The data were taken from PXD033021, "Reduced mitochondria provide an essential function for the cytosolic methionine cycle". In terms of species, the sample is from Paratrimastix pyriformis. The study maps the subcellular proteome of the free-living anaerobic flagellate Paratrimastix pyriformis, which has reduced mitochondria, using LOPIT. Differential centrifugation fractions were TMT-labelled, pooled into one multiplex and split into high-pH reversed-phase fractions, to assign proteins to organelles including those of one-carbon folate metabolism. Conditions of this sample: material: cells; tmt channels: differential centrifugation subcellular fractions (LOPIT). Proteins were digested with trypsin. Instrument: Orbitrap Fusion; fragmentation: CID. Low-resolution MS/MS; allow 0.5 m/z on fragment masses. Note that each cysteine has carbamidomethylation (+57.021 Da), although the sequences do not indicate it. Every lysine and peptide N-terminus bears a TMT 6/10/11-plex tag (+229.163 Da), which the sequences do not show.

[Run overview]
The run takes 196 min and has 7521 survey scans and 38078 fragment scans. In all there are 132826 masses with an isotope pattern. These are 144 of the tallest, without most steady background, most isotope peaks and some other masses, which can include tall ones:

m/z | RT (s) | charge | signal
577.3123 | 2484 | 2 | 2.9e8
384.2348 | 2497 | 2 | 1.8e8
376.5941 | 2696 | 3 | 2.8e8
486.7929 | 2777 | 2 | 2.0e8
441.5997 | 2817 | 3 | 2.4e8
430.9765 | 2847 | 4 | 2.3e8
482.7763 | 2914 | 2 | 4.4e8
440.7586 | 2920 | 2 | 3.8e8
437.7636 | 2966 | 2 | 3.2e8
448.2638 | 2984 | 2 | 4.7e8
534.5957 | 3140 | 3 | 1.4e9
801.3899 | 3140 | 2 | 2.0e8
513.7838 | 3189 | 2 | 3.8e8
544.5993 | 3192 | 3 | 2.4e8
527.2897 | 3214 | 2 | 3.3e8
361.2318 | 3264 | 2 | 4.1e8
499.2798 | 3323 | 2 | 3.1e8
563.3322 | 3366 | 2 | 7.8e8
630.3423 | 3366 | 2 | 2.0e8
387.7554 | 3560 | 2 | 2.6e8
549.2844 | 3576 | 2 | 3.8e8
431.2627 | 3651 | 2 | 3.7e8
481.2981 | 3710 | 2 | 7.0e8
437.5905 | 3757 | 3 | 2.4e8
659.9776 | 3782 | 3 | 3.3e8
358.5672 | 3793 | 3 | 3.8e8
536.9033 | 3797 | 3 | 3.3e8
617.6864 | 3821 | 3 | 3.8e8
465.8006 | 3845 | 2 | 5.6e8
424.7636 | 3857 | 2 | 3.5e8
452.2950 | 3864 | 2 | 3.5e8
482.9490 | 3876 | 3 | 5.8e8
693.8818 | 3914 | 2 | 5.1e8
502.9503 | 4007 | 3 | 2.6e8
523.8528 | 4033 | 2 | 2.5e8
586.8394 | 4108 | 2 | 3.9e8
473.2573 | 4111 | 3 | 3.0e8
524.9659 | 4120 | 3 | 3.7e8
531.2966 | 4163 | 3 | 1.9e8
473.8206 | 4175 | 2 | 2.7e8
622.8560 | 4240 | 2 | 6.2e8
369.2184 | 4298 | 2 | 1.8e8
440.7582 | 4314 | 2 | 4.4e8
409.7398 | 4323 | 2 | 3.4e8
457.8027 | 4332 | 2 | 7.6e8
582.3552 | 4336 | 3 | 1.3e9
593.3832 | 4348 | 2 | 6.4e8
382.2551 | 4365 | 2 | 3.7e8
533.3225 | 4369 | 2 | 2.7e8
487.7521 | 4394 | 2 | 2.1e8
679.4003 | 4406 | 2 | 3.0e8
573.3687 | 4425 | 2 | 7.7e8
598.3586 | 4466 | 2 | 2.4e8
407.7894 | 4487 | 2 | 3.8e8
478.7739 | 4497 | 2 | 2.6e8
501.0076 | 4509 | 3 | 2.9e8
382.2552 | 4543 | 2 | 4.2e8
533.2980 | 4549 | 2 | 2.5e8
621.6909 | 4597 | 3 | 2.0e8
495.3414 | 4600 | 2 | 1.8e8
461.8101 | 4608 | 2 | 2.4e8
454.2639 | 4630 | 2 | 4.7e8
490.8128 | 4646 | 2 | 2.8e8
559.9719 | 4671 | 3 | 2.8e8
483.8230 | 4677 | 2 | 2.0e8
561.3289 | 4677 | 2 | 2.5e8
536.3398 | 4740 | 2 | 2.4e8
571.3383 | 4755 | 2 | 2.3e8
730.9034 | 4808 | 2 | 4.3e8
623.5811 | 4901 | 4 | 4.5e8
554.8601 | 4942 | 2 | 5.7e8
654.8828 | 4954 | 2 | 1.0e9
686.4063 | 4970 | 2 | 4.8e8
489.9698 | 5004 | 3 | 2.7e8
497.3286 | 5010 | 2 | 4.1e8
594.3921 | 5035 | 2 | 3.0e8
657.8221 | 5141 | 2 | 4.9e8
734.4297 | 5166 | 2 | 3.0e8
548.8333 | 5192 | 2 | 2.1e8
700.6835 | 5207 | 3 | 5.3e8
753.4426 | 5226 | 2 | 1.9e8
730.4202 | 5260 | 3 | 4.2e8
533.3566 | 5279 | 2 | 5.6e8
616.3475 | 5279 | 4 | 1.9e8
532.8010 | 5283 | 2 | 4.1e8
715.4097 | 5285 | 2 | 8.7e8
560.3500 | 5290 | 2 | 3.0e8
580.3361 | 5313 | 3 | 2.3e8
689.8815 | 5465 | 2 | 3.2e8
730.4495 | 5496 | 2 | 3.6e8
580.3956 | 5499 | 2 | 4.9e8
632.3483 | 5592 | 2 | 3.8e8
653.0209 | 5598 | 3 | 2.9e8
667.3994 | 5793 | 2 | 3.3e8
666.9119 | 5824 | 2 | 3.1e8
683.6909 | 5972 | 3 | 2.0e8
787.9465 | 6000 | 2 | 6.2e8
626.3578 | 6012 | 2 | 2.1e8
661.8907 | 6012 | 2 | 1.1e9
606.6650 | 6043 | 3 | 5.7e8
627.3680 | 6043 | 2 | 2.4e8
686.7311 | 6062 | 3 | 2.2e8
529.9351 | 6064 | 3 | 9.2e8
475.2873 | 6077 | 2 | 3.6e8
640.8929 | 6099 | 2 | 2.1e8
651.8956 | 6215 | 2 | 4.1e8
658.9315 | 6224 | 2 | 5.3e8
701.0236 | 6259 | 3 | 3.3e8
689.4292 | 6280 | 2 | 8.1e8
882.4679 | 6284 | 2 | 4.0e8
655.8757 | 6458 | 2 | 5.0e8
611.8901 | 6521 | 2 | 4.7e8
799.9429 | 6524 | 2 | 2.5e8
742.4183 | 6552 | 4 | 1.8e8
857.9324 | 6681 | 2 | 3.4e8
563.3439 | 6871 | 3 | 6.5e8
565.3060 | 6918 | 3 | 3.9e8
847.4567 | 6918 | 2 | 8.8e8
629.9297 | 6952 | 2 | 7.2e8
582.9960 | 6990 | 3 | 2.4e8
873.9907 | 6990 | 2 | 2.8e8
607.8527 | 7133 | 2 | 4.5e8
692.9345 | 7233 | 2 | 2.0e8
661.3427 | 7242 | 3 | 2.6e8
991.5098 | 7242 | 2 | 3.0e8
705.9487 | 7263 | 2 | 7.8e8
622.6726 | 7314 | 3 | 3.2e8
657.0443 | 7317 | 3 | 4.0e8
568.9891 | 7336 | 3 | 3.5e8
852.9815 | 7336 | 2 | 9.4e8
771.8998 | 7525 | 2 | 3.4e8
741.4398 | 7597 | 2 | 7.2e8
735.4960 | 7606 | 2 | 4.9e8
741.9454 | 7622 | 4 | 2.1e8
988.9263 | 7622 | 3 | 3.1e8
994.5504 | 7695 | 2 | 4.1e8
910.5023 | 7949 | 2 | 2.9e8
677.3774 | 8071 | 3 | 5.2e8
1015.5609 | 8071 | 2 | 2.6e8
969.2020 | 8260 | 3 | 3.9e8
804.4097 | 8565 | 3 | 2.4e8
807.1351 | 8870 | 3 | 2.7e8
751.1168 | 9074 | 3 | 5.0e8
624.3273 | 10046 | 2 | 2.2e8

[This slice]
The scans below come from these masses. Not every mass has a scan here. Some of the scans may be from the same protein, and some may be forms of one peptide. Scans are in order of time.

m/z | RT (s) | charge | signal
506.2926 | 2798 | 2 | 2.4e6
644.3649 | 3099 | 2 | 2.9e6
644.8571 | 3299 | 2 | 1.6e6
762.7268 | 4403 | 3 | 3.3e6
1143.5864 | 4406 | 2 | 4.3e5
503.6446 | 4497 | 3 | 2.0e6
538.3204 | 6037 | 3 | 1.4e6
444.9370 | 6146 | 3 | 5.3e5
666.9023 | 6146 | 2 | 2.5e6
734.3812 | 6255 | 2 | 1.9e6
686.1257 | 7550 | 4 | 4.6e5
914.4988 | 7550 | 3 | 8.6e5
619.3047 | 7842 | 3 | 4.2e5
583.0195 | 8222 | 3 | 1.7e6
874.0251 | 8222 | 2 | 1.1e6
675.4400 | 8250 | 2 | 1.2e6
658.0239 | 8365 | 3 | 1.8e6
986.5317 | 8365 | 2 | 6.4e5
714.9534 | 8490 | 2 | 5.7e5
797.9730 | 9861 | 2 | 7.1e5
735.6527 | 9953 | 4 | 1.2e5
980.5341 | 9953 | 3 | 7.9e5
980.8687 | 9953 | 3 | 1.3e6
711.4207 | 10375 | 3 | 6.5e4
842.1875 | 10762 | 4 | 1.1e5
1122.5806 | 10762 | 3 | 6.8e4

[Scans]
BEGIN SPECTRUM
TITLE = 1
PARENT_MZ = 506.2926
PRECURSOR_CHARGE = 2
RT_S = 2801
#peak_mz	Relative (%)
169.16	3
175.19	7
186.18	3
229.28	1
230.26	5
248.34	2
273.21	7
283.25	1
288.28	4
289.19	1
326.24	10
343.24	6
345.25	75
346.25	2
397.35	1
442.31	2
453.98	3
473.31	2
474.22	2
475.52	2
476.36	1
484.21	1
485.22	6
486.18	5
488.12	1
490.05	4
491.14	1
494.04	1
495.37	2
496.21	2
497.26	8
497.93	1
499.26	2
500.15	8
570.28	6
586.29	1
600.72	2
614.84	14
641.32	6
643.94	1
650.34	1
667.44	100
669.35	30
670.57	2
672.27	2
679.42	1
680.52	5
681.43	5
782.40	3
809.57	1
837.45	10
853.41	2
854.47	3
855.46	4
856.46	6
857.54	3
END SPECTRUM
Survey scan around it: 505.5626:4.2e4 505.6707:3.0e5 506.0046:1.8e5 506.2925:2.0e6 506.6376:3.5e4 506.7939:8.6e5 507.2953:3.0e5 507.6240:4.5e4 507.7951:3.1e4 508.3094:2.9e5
Explained peaks: {"y1": 175.19, "y3": 345.25, "y6": 570.28, "y7^2": 343.24, "b2": 442.31, "b5": 667.44, "b7": 837.45, "precursor-H2O^2": 497.26}
Peptide candidates:
- PDGPALGR (0.30)

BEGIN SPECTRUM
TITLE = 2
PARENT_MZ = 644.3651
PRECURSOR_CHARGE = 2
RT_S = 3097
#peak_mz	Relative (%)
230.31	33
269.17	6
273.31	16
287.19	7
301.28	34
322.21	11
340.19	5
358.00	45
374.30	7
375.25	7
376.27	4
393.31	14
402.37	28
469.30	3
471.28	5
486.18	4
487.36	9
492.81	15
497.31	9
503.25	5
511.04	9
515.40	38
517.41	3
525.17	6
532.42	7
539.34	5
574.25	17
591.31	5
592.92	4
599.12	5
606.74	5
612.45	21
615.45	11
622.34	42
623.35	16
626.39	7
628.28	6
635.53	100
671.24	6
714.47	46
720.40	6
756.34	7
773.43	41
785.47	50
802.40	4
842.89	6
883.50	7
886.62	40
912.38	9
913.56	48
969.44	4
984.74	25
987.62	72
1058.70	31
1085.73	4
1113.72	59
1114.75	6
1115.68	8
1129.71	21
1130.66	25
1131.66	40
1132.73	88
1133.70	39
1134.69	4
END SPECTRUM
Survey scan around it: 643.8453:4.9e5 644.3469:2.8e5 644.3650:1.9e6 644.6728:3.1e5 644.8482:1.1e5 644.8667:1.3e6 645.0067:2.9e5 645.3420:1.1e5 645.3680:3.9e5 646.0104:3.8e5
Explained peaks: {"y3": 375.25, "y4": 503.25, "y5": 574.25, "y7": 773.43, "y8": 886.62, "y9": 987.62, "b1": 301.28, "b2": 402.37, "b3": 515.40, "b5": 714.47, "b6": 785.47, "b7": 913.56, "b8": 984.74, "b9": 1113.72, "y2-NH3": 287.19, "y6-NH3": 628.28, "y7-NH3": 756.34, "b3-H2O": 497.31, "b4-NH3": 626.39, "a1": 273.31, "a2": 374.30, "a3": 487.36, "a4": 615.45, "a9": 1085.73, "precursor-H2O^2": 635.53, "b9 M+1": 1114.75}
Peptide candidates:
- ATLQAAQAER (0.99)

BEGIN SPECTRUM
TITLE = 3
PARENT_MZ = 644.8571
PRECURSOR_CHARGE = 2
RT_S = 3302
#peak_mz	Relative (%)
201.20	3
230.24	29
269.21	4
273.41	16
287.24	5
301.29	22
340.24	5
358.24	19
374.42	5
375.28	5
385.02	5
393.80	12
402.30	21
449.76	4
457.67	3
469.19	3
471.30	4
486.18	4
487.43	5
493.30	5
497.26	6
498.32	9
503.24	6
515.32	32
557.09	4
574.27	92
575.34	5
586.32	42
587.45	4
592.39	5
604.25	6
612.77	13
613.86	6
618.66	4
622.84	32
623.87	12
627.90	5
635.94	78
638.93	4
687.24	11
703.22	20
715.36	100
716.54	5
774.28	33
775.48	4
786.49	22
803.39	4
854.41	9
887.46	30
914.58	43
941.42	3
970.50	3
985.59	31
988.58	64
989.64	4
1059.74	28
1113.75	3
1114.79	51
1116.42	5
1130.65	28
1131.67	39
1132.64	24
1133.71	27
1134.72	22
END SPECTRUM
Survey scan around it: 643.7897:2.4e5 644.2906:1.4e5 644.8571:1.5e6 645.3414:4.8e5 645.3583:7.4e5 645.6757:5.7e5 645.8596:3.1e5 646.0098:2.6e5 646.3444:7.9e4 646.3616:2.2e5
Compared with scan 2, the neutral mass is about 0.98 Da heavier. Shared peaks include that scan's b1, b2, b3, y3, y4 and y5.
Explained peaks: {"y3": 375.28, "y4": 503.24, "y5": 574.27, "y7": 774.28, "y8": 887.46, "y9": 988.58, "b1": 301.29, "b2": 402.30, "b3": 515.32, "b5": 715.36, "b6": 786.49, "b7": 914.58, "b8": 985.59, "b9": 1114.79, "y2-NH3": 287.24, "y3-NH3": 358.24, "y9-H2O": 970.50, "b3-NH3": 498.32, "a2": 374.42, "a3": 487.43, "precursor-H2O^2": 635.94, "y5 M+1": 575.34, "b5 M+1": 716.54, "y9 M+1": 989.64}
Peptide candidates:
- ATLQ[Deamidated]AAQAER (0.75)
- ATLAQ[Deamidated]AQAER (0.20)
These differ by one swap of neighbours.

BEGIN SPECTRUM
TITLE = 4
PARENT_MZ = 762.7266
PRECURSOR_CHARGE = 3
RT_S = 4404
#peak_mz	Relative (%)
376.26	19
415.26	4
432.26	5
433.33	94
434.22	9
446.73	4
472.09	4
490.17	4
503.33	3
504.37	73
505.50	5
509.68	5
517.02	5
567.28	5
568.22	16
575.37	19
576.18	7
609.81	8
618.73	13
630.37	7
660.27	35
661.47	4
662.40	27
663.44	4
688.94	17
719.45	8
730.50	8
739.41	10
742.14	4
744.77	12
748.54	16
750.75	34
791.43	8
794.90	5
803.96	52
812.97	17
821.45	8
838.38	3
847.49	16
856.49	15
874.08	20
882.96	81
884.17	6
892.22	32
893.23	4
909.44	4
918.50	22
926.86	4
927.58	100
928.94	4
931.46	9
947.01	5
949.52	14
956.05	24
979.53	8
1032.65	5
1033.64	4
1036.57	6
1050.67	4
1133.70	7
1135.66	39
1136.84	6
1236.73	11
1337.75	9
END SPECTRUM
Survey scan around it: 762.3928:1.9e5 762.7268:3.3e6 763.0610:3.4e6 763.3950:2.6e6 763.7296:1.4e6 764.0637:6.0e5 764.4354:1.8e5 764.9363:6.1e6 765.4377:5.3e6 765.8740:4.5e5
Explained peaks: {"y1": 376.26, "y2": 433.33, "y3": 504.37, "y4": 575.37, "y5": 662.40, "y6": 791.43, "y8": 949.52, "y9": 1050.67, "b7": 821.45, "b9": 979.53, "b10": 1036.57, "b11": 1135.66, "b11^2": 568.22, "b12": 1236.73, "b12^2": 618.73, "b13": 1337.75, "b15^2": 748.54, "b16^2": 812.97, "b17^2": 856.49, "b18^2": 892.22, "b19^2": 927.58, "b20^2": 956.05, "y2-H2O": 415.26, "y8-H2O": 931.46, "y9-H2O": 1032.65, "y10-H2O^2": 567.28, "b12-H2O^2": 609.81, "b13-H2O^2": 660.27, "b15-H2O^2": 739.41, "b16-H2O^2": 803.96, "b17-H2O^2": 847.49, "b18-H2O^2": 882.96, "b19-H2O^2": 918.50, "b20-H2O^2": 947.01, "b14-H2O^2 or y13-H2O^2": 688.94, "y2 M+1": 434.22, "y3 M+1": 505.50, "y4 M+1": 576.18, "y5 M+1": 663.44, "b11 M+1": 1136.84}
Peptide candidates:
- SGATSGMASGVTTGTESAAGK (0.99)

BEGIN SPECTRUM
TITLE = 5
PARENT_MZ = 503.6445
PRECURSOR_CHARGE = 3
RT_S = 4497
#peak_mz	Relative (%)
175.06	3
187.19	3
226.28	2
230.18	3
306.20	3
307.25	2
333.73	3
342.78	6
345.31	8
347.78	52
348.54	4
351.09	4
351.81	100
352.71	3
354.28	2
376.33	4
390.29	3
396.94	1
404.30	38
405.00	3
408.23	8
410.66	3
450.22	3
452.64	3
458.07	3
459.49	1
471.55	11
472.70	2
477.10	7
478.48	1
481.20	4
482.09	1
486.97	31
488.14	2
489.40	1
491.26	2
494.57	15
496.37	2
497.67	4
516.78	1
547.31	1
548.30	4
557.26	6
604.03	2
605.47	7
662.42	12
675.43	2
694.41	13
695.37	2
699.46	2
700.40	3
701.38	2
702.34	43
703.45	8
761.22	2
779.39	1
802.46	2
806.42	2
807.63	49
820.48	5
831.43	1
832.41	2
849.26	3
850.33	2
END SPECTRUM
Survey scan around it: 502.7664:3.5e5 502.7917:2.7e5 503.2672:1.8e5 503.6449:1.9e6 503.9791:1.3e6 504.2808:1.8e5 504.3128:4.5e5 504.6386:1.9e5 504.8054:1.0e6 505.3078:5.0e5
Explained peaks: {"y1": 376.33, "y3": 548.30, "y4": 605.47, "y5": 702.34, "y5^2": 351.81, "y6^2": 408.23, "b3": 557.26, "b4": 694.41, "b4^2": 347.78, "b5": 807.63, "b5^2": 404.30, "y8-H2O^3": 345.31, "b4 M+1": 695.37, "y5 M+1": 703.45}
Peptide candidates:
- EVVHIPGATK (0.99)

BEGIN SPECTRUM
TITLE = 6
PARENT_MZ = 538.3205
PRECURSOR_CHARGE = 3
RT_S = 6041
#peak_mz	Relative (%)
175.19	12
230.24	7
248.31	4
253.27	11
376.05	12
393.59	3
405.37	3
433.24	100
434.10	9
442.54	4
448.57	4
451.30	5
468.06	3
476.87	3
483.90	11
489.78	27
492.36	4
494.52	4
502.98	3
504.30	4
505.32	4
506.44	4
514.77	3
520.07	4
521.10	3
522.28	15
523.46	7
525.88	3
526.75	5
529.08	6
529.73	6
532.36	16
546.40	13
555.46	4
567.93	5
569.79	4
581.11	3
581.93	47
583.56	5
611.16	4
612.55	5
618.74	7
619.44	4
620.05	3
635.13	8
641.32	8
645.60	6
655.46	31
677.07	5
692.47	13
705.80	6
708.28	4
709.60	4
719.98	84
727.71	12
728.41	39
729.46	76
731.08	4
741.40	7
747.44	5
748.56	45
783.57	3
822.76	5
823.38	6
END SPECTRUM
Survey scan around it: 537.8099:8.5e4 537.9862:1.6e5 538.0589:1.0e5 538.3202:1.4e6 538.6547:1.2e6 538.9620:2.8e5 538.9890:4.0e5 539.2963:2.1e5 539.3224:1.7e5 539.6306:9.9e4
Explained peaks: {"y1": 175.19, "y3": 451.30, "y4": 522.28, "y6": 748.56, "b2^2": 376.05, "b4^2": 489.78, "b5^2": 546.40, "b6^2": 581.93, "b7^2": 655.46, "b8^2": 719.98, "b3^2 or y3-H2O": 433.24, "precursor-H2O^3": 532.36}
Peptide candidates:
- YKDLLAFER (0.99)

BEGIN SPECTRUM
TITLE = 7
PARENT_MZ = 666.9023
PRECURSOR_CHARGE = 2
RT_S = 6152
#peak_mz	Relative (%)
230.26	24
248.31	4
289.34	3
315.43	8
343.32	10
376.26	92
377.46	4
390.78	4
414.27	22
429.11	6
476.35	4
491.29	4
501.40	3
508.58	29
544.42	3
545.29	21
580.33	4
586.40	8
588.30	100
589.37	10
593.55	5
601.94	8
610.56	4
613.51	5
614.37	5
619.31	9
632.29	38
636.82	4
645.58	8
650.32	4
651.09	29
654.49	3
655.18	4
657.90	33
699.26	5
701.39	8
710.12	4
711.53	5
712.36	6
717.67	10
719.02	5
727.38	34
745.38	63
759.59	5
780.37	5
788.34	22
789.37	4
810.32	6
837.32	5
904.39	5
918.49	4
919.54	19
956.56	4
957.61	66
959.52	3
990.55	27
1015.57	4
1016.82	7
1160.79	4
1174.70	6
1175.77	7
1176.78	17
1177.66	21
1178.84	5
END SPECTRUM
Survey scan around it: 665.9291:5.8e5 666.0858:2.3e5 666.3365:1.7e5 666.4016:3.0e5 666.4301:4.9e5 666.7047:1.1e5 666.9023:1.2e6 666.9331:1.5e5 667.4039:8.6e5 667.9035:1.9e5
Explained peaks: {"y1": 376.26, "y2": 491.29, "y3": 588.30, "y4": 701.39, "y5": 788.34, "y6": 919.54, "y7": 990.55, "b1": 343.32, "b2": 414.27, "b3": 545.29, "b4": 632.29, "b5": 745.38, "b7": 957.61, "b5-H2O": 727.38, "precursor-H2O^2": 657.90, "y1 M+1": 377.46, "y3 M+1": 589.37, "y5 M+1": 789.37}
Peptide candidates:
- LAMSIPDK (0.99)

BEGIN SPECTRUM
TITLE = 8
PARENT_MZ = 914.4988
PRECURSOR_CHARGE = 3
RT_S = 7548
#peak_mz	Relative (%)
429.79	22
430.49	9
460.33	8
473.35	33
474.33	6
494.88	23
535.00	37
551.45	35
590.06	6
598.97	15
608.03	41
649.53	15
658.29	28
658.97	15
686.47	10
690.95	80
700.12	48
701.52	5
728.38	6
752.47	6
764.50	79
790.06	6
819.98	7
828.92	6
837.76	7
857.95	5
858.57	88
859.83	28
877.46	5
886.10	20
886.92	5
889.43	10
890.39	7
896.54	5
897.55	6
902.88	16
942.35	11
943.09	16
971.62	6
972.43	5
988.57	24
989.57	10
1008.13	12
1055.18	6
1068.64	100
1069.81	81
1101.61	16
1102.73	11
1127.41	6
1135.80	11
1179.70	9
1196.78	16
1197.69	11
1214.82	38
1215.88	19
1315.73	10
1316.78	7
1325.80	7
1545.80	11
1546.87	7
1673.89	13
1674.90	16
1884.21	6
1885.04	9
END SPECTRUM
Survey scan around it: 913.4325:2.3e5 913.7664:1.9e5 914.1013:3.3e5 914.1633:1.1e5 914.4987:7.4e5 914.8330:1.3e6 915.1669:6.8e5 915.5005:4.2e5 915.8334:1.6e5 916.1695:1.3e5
Explained peaks: {"y2": 473.35, "y6": 858.57, "y6^2": 429.79, "y7": 971.62, "y8": 1068.64, "y8^2": 535.00, "y9": 1196.78, "y9^2": 598.97, "y10": 1325.80, "y12^2": 764.50, "b7": 889.43, "b8": 988.57, "b8^2": 494.88, "b9": 1101.61, "b9^2": 551.45, "b10": 1214.82, "b10^2": 608.03, "b11": 1315.73, "b13": 1545.80, "b14": 1673.89, "b14^2": 837.76, "b15^2": 886.10, "b16": 1884.21, "b16^2": 942.35, "b19^2": 1055.18, "y9-NH3": 1179.70, "b11-H2O^2": 649.53, "b12-H2O^2": 700.12, "y2 M+1": 474.33, "b7 M+1": 890.39, "b8 M+1": 989.57, "b9 M+1": 1102.73, "y9 M+1": 1197.69, "b10 M+1": 1215.88, "b11 M+1": 1316.78, "b13 M+1": 1546.87, "b14 M+1": 1674.90, "b16 M+1": 1885.04}
Peptide candidates:
- GSETADVVLLTTEQPLPAGCPK (0.99)

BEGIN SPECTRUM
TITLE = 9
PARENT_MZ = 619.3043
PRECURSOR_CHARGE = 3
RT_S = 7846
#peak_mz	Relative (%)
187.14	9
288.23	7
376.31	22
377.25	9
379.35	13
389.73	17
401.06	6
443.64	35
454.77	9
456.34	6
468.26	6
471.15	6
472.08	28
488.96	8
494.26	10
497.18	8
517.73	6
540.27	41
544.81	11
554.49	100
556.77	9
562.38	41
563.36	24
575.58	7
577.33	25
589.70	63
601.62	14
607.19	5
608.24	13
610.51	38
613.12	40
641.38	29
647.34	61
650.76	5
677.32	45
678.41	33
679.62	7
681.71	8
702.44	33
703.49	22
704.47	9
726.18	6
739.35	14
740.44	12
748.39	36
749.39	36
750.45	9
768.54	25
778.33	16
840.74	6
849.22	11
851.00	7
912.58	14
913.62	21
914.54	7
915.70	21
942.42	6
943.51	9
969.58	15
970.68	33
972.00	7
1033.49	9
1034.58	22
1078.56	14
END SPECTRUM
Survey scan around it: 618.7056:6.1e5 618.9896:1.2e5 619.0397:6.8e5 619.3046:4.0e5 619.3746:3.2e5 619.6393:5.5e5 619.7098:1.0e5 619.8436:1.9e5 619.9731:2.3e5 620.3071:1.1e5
Explained peaks: {"y3": 379.35, "y4": 494.26, "y5": 641.38, "y6": 778.33, "y6^2": 389.73, "y7^2": 471.15, "y8^2": 544.81, "y11^3": 488.96, "b4": 768.54, "b5": 915.70, "b6": 1078.56, "b7^2": 608.24, "b9^2": 739.35, "b2 or b6^2": 540.27}
Peptide candidates:
- YFVEFYHFDGFR (0.85)

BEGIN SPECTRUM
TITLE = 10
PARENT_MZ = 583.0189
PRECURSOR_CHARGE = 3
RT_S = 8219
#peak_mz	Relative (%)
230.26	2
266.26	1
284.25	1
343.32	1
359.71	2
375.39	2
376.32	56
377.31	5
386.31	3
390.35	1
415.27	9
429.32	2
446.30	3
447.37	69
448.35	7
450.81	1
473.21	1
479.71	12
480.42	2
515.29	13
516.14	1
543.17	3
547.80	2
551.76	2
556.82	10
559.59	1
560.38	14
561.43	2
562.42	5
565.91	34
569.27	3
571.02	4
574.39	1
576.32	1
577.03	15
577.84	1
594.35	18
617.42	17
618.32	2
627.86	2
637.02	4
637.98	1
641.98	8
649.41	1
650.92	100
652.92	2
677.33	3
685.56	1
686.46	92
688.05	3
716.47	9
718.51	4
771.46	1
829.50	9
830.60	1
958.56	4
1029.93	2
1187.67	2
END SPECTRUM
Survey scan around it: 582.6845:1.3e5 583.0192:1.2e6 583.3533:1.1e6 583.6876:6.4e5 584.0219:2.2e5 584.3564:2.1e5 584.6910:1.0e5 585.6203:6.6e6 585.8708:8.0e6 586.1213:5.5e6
Explained peaks: {"y1": 376.32, "y2": 447.37, "y3": 560.38, "y4": 617.42, "y5": 718.51, "b3": 569.27, "b4": 716.47, "b5": 829.50, "b5^2": 415.27, "b6": 958.56, "b6^2": 479.71, "b7^2": 515.29, "b8^2": 565.91, "b9": 1187.67, "b9^2": 594.35, "b10^2": 650.92, "b11^2": 686.46, "y2-H2O": 429.32, "y6-H2O^2": 386.31, "b8-H2O^2": 556.82, "b10-H2O^2": 641.98, "b11-H2O^2": 677.33, "precursor-H2O^3": 577.03, "y1 M+1": 377.31, "y2 M+1": 448.35, "y3 M+1": 561.43, "y4 M+1": 618.32, "b5 M+1": 830.60}
Peptide candidates:
- LPEFIEATGIAK (0.99)

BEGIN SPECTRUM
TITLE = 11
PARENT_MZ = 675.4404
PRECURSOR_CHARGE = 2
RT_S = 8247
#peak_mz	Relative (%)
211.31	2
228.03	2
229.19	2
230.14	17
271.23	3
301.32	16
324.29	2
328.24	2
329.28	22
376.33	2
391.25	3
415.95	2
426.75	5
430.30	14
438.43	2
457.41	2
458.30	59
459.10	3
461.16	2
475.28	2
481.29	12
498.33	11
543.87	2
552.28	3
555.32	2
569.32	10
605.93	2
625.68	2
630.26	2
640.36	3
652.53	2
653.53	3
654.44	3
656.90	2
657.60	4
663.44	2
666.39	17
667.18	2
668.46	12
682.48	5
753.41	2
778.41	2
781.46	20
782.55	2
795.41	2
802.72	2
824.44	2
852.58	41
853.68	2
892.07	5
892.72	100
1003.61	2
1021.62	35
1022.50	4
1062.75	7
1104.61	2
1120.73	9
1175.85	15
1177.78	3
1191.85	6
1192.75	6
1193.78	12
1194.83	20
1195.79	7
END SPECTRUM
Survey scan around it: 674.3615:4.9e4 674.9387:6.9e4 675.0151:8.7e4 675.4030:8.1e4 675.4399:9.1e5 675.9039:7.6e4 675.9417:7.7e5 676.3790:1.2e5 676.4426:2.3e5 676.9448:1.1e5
Explained peaks: {"y4": 498.33, "y5": 569.32, "y6": 682.48, "y8": 892.72, "y9": 1021.62, "b1": 329.28, "b2": 458.30, "b3": 555.32, "b4": 668.46, "b5": 781.46, "b6": 852.58, "b8": 1062.75, "b9": 1175.85, "y2-NH3": 271.23, "y4-NH3": 481.29, "y5-NH3": 552.28, "y9-H2O": 1003.61, "a1": 301.32, "a2": 430.30, "a4": 640.36, "precursor-H2O^2": 666.39, "b2 M+1": 459.10, "b5 M+1": 782.55, "b6 M+1": 853.68, "y9 M+1": 1022.50}
Peptide candidates:
- VEPLLAPLLR (0.99)

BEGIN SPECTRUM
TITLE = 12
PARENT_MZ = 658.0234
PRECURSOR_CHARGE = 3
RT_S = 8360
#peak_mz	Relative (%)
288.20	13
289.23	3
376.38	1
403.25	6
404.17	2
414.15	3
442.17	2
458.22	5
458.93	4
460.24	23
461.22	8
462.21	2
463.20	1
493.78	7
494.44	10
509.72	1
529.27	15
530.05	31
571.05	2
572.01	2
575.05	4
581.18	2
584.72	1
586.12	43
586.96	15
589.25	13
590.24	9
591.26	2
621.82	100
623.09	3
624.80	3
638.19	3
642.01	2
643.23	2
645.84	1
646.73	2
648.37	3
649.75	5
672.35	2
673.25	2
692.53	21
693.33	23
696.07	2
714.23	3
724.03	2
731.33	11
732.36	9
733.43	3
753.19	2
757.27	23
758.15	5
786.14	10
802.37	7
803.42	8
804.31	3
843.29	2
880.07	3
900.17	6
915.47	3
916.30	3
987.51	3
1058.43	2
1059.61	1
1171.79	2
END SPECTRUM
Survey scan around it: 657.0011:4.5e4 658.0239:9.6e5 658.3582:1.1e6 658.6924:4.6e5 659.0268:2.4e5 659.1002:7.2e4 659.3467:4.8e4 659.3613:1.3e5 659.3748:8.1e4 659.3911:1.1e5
Explained peaks: {"y2": 288.20, "y3": 403.25, "y4": 460.24, "y5": 589.25, "y7": 731.33, "y8": 802.37, "b4": 672.35, "b10^2": 586.12, "b11^2": 621.82, "b13^2": 692.53, "b14^2": 757.27, "y7-NH3": 714.23, "y11^2 or b9^2": 529.27, "y3 M+1": 404.17, "y4 M+1": 461.22}
Peptide candidates:
- EEALTAAAALAAAEGDLR (0.99)

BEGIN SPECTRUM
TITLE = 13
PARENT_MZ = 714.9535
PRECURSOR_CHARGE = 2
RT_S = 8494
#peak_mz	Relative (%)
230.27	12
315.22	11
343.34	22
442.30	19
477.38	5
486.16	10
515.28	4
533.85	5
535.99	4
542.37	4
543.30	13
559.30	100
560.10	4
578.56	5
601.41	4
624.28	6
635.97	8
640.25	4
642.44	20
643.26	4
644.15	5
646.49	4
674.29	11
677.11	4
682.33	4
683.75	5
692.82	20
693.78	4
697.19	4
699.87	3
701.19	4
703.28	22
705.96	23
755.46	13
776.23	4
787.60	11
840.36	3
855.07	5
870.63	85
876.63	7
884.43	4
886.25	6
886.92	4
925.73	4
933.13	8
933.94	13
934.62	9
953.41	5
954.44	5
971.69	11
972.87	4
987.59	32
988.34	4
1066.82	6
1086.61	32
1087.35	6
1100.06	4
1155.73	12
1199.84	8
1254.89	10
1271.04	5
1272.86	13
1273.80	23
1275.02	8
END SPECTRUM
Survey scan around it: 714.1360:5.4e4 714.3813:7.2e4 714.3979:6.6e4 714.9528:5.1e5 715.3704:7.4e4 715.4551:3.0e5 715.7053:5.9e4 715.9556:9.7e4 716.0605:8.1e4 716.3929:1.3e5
Explained peaks: {"y5": 559.30, "y6": 674.29, "y7": 787.60, "y9": 987.59, "y10": 1086.61, "b1": 343.34, "b2": 442.30, "b3": 543.30, "b4": 642.44, "b5": 755.46, "b6": 870.63, "b7": 971.69, "b9": 1155.73, "b10": 1254.89, "y5-NH3": 542.37, "b8-H2O": 1066.82, "a1": 315.22, "a3": 515.28, "precursor-H2O^2": 705.96, "b4 M+1": 643.26, "b7 M+1": 972.87}
Peptide candidates:
- LVTVLDTLAVR (0.99)

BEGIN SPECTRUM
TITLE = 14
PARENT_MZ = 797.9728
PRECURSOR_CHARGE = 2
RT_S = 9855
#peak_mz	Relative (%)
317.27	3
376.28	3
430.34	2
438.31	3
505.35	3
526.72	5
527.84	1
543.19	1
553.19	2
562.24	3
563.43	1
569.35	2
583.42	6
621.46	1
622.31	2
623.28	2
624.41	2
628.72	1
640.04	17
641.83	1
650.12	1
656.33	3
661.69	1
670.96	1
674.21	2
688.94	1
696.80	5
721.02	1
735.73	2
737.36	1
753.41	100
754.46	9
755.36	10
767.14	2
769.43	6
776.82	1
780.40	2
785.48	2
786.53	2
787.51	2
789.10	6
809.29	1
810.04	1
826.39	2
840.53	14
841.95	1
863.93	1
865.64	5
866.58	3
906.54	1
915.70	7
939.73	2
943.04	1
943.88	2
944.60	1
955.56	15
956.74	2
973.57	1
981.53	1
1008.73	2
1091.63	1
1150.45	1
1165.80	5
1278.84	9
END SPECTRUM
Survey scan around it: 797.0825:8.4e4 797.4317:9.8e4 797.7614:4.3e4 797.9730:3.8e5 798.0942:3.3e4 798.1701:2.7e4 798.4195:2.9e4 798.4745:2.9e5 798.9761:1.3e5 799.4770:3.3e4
Explained peaks: none made
Peptide candidates: not identified

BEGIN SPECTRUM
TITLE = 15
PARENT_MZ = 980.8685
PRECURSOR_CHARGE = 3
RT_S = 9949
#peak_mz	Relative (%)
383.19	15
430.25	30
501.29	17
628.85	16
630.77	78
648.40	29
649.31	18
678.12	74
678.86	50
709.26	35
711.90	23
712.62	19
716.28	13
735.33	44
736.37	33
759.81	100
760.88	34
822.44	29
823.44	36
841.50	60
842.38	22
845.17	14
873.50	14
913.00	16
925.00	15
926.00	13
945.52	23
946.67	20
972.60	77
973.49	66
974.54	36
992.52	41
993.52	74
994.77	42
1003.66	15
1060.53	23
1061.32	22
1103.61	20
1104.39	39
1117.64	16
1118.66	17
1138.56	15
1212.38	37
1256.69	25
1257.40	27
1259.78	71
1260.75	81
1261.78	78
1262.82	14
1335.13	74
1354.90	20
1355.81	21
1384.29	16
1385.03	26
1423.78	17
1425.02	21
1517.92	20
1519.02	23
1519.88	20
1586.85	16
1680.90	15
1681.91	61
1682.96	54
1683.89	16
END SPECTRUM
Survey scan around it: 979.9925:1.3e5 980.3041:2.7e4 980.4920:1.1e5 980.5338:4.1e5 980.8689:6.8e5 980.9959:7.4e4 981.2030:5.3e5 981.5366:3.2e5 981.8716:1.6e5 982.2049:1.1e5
Explained peaks: {"y4": 430.25, "y5": 501.29, "y6": 648.40, "y7": 735.33, "y8": 822.44, "y10": 992.52, "y13": 1259.78, "y13^2": 630.77, "y14^2": 711.90, "b7": 873.50, "b8": 972.60, "b12": 1354.90, "b13": 1517.92, "b13^2": 759.81, "b14": 1680.90, "b16^2": 925.00, "b12 M+1": 1355.81, "b13 M+1": 1519.02}
Peptide candidates:
- LGPAFTGVPEGVYYPAVGISSFAGVVR with an M+1 precursor (0.90)

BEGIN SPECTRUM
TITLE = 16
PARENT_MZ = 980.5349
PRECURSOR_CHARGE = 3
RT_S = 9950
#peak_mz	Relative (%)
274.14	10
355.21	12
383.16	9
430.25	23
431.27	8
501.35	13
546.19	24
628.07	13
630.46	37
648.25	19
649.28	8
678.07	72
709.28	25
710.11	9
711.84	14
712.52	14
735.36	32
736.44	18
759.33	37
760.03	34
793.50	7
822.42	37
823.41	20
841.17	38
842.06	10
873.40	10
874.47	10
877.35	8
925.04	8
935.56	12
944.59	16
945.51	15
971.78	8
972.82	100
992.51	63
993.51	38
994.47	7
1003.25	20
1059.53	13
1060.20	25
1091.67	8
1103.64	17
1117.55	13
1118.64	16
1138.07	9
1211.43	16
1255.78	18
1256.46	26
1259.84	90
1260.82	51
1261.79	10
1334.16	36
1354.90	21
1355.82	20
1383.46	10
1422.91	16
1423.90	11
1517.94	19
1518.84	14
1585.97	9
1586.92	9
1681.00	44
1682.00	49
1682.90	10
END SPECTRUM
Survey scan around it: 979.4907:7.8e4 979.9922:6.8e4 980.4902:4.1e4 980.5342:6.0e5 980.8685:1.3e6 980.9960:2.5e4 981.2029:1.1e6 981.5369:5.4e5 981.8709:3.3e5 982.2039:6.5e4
Explained peaks: {"y2": 274.14, "y4": 430.25, "y5": 501.35, "y6": 648.25, "y7": 735.36, "y8": 822.42, "y9": 935.56, "y10": 992.51, "y11": 1091.67, "y13": 1259.84, "y14": 1422.91, "y14^2": 711.84, "y15": 1585.97, "y15^2": 793.50, "b8": 972.82, "b12": 1354.90, "b12^2": 678.07, "b13": 1517.94, "b13^2": 759.33, "b14": 1681.00, "b14^2": 841.17, "b16^2": 925.04, "b18^2": 1003.25, "b19^2": 1059.53, "b25^2": 1334.16, "b26^2": 1383.46, "b22-H2O^2": 1211.43, "a8": 944.59, "y13^2 or y6-H2O": 630.46, "b11 or b23^2": 1255.78, "y4 M+1": 431.27, "y6 M+1": 649.28, "y7 M+1": 736.44, "y8 M+1": 823.41, "y10 M+1": 993.51, "y13 M+1": 1260.82, "b12 M+1": 1355.82, "y14 M+1": 1423.90, "b13 M+1": 1518.84, "y15 M+1": 1586.92, "b14 M+1": 1682.00}
Peptide candidates:
- LGPAFTGVPEGVYYPAVGISSFAGVVR (0.99)

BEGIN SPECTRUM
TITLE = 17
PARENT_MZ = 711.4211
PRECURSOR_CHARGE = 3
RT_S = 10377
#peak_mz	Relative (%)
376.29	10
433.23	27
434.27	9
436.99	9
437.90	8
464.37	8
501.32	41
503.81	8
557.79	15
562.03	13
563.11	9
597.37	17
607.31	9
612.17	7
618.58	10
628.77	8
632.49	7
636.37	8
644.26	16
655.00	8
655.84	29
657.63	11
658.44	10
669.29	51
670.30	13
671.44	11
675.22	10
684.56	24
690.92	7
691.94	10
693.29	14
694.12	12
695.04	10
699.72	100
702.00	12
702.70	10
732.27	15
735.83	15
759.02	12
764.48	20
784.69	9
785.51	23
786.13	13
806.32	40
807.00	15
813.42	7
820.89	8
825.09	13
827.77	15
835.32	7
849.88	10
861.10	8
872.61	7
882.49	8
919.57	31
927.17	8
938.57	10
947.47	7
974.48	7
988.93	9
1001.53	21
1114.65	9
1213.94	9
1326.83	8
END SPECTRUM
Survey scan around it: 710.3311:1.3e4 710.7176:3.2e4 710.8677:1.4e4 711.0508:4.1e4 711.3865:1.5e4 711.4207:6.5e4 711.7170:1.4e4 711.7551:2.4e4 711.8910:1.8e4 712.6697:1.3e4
Explained peaks: {"y5": 501.32, "y7": 669.29, "y8": 806.32, "y9": 919.57, "b6": 872.61, "b7": 1001.53, "b8": 1114.65, "b9^2": 607.31, "b10": 1326.83, "b11^2": 732.27, "b10-H2O^2": 655.00, "y7 M+1": 670.30}
Peptide candidates:
- LATMLLELVLHPAAASPR (0.90)

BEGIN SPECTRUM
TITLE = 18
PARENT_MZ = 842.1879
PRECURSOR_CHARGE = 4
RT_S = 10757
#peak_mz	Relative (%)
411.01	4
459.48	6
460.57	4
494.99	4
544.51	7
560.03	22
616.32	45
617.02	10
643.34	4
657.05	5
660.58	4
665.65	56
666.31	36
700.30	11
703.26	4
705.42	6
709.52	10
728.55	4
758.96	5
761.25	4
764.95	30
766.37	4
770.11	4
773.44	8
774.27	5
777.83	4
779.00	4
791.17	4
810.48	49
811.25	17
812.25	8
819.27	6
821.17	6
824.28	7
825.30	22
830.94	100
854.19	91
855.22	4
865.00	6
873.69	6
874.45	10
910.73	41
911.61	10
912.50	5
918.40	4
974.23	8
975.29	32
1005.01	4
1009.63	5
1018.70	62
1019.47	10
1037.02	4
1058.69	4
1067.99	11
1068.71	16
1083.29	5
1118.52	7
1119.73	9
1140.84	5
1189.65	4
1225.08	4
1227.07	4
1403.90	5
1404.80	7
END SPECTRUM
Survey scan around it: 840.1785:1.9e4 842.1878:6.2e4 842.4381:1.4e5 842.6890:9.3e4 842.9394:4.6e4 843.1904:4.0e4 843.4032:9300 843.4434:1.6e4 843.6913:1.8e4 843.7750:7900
Explained peaks: {"y12^2": 705.42, "y14^2": 810.48, "y15^2": 854.19, "y16^2": 910.73, "y17^2": 975.29, "y18^2": 1018.70, "y19^2": 1067.99, "b3": 544.51, "b5": 819.27, "b6": 918.40, "b8": 1118.52, "b8^2": 560.03, "b9^2": 616.32, "b11^2": 709.52, "y7-H2O": 773.44, "y7-H2O M+1": 774.27}
Peptide candidates:
- SINDCVAELVSELSPLDTFVRPPTSFSR (0.90)

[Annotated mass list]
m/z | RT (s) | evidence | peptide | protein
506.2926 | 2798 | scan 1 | PDGPALGR (only a guess) | -
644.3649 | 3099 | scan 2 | ATLQAAQAER | Hect e3 ubiquitin (A0ABQ8UHC6)
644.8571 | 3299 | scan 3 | ATLQ[Deamidated]AAQAER (uncertain) | Hect e3 ubiquitin (A0ABQ8UHC6), if the peptide is right
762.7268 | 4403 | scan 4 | SGATSGMASGVTTGTESAAGK | Splicing factor 3B subunit 2 (A0ABQ8UMZ3)
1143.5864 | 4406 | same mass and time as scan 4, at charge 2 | SGATSGMASGVTTGTESAAGK | Splicing factor 3B subunit 2 (A0ABQ8UMZ3)
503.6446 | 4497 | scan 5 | EVVHIPGATK | Hect e3 ubiquitin (A0ABQ8UHC6)
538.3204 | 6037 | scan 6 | YKDLLAFER | 1,4-alpha-glucan branching enzyme (A0ABQ8UQU5)
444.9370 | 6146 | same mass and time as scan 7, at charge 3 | LAMSIPDK | 1,4-alpha-glucan branching enzyme (A0ABQ8UQU5)
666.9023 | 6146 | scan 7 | LAMSIPDK | 1,4-alpha-glucan branching enzyme (A0ABQ8UQU5)
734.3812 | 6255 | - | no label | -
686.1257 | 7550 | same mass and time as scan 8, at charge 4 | GSETADVVLLTTEQPLPAGCPK | Hect e3 ubiquitin (A0ABQ8UHC6)
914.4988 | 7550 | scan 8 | GSETADVVLLTTEQPLPAGCPK | Hect e3 ubiquitin (A0ABQ8UHC6)
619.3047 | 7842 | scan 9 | YFVEFYHFDGFR | 1,4-alpha-glucan branching enzyme (A0ABQ8UQU5)
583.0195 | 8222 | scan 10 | LPEFIEATGIAK | Splicing factor 3B subunit 2 (A0ABQ8UMZ3)
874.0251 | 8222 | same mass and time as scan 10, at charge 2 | LPEFIEATGIAK | Splicing factor 3B subunit 2 (A0ABQ8UMZ3)
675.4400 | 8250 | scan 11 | VEPLLAPLLR | Hect e3 ubiquitin (A0ABQ8UHC6)
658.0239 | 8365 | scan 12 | EEALTAAAALAAAEGDLR | Hect e3 ubiquitin (A0ABQ8UHC6)
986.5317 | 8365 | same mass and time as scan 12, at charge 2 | EEALTAAAALAAAEGDLR | Hect e3 ubiquitin (A0ABQ8UHC6)
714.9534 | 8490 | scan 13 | LVTVLDTLAVR | Hect e3 ubiquitin (A0ABQ8UHC6)
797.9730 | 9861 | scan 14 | no label | -
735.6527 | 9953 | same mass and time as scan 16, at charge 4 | LGPAFTGVPEGVYYPAVGISSFAGVVR | Hect e3 ubiquitin (A0ABQ8UHC6)
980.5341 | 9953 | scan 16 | LGPAFTGVPEGVYYPAVGISSFAGVVR | Hect e3 ubiquitin (A0ABQ8UHC6)
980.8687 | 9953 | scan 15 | LGPAFTGVPEGVYYPAVGISSFAGVVR with an M+1 precursor | Hect e3 ubiquitin (A0ABQ8UHC6)
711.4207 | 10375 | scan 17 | LATMLLELVLHPAAASPR | Hect e3 ubiquitin (A0ABQ8UHC6)
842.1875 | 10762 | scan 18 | SINDCVAELVSELSPLDTFVRPPTSFSR | Hect e3 ubiquitin (A0ABQ8UHC6)
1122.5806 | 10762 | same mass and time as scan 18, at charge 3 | SINDCVAELVSELSPLDTFVRPPTSFSR | Hect e3 ubiquitin (A0ABQ8UHC6)

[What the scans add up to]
- Scans 2, 5, 8, 11, 12, 13, 15, 16, 17 and 18: 9 peptides of Hect e3 ubiquitin (PAPYR_5611, A0ABQ8UHC6). These scans cover residues 81-108, 404-413, 1017-1026, 1173-1183, 1457-1474, 2035-2056, 2086-2112, 2434-2451 and 2830-2839 of its 3787 residues. Scan 3 may belong here too.
- Scans 4 and 10: 2 peptides of Splicing factor 3B subunit 2 (PAPYR_4413, A0ABQ8UMZ3). These scans cover residues 174-185 and 626-646 of its 666 residues.
- Scans 6, 7 and 9: 3 peptides of 1,4-alpha-glucan branching enzyme (PAPYR_4113, A0ABQ8UQU5). These scans cover residues 363-374, 454-461 and 596-604 of its 3527 residues.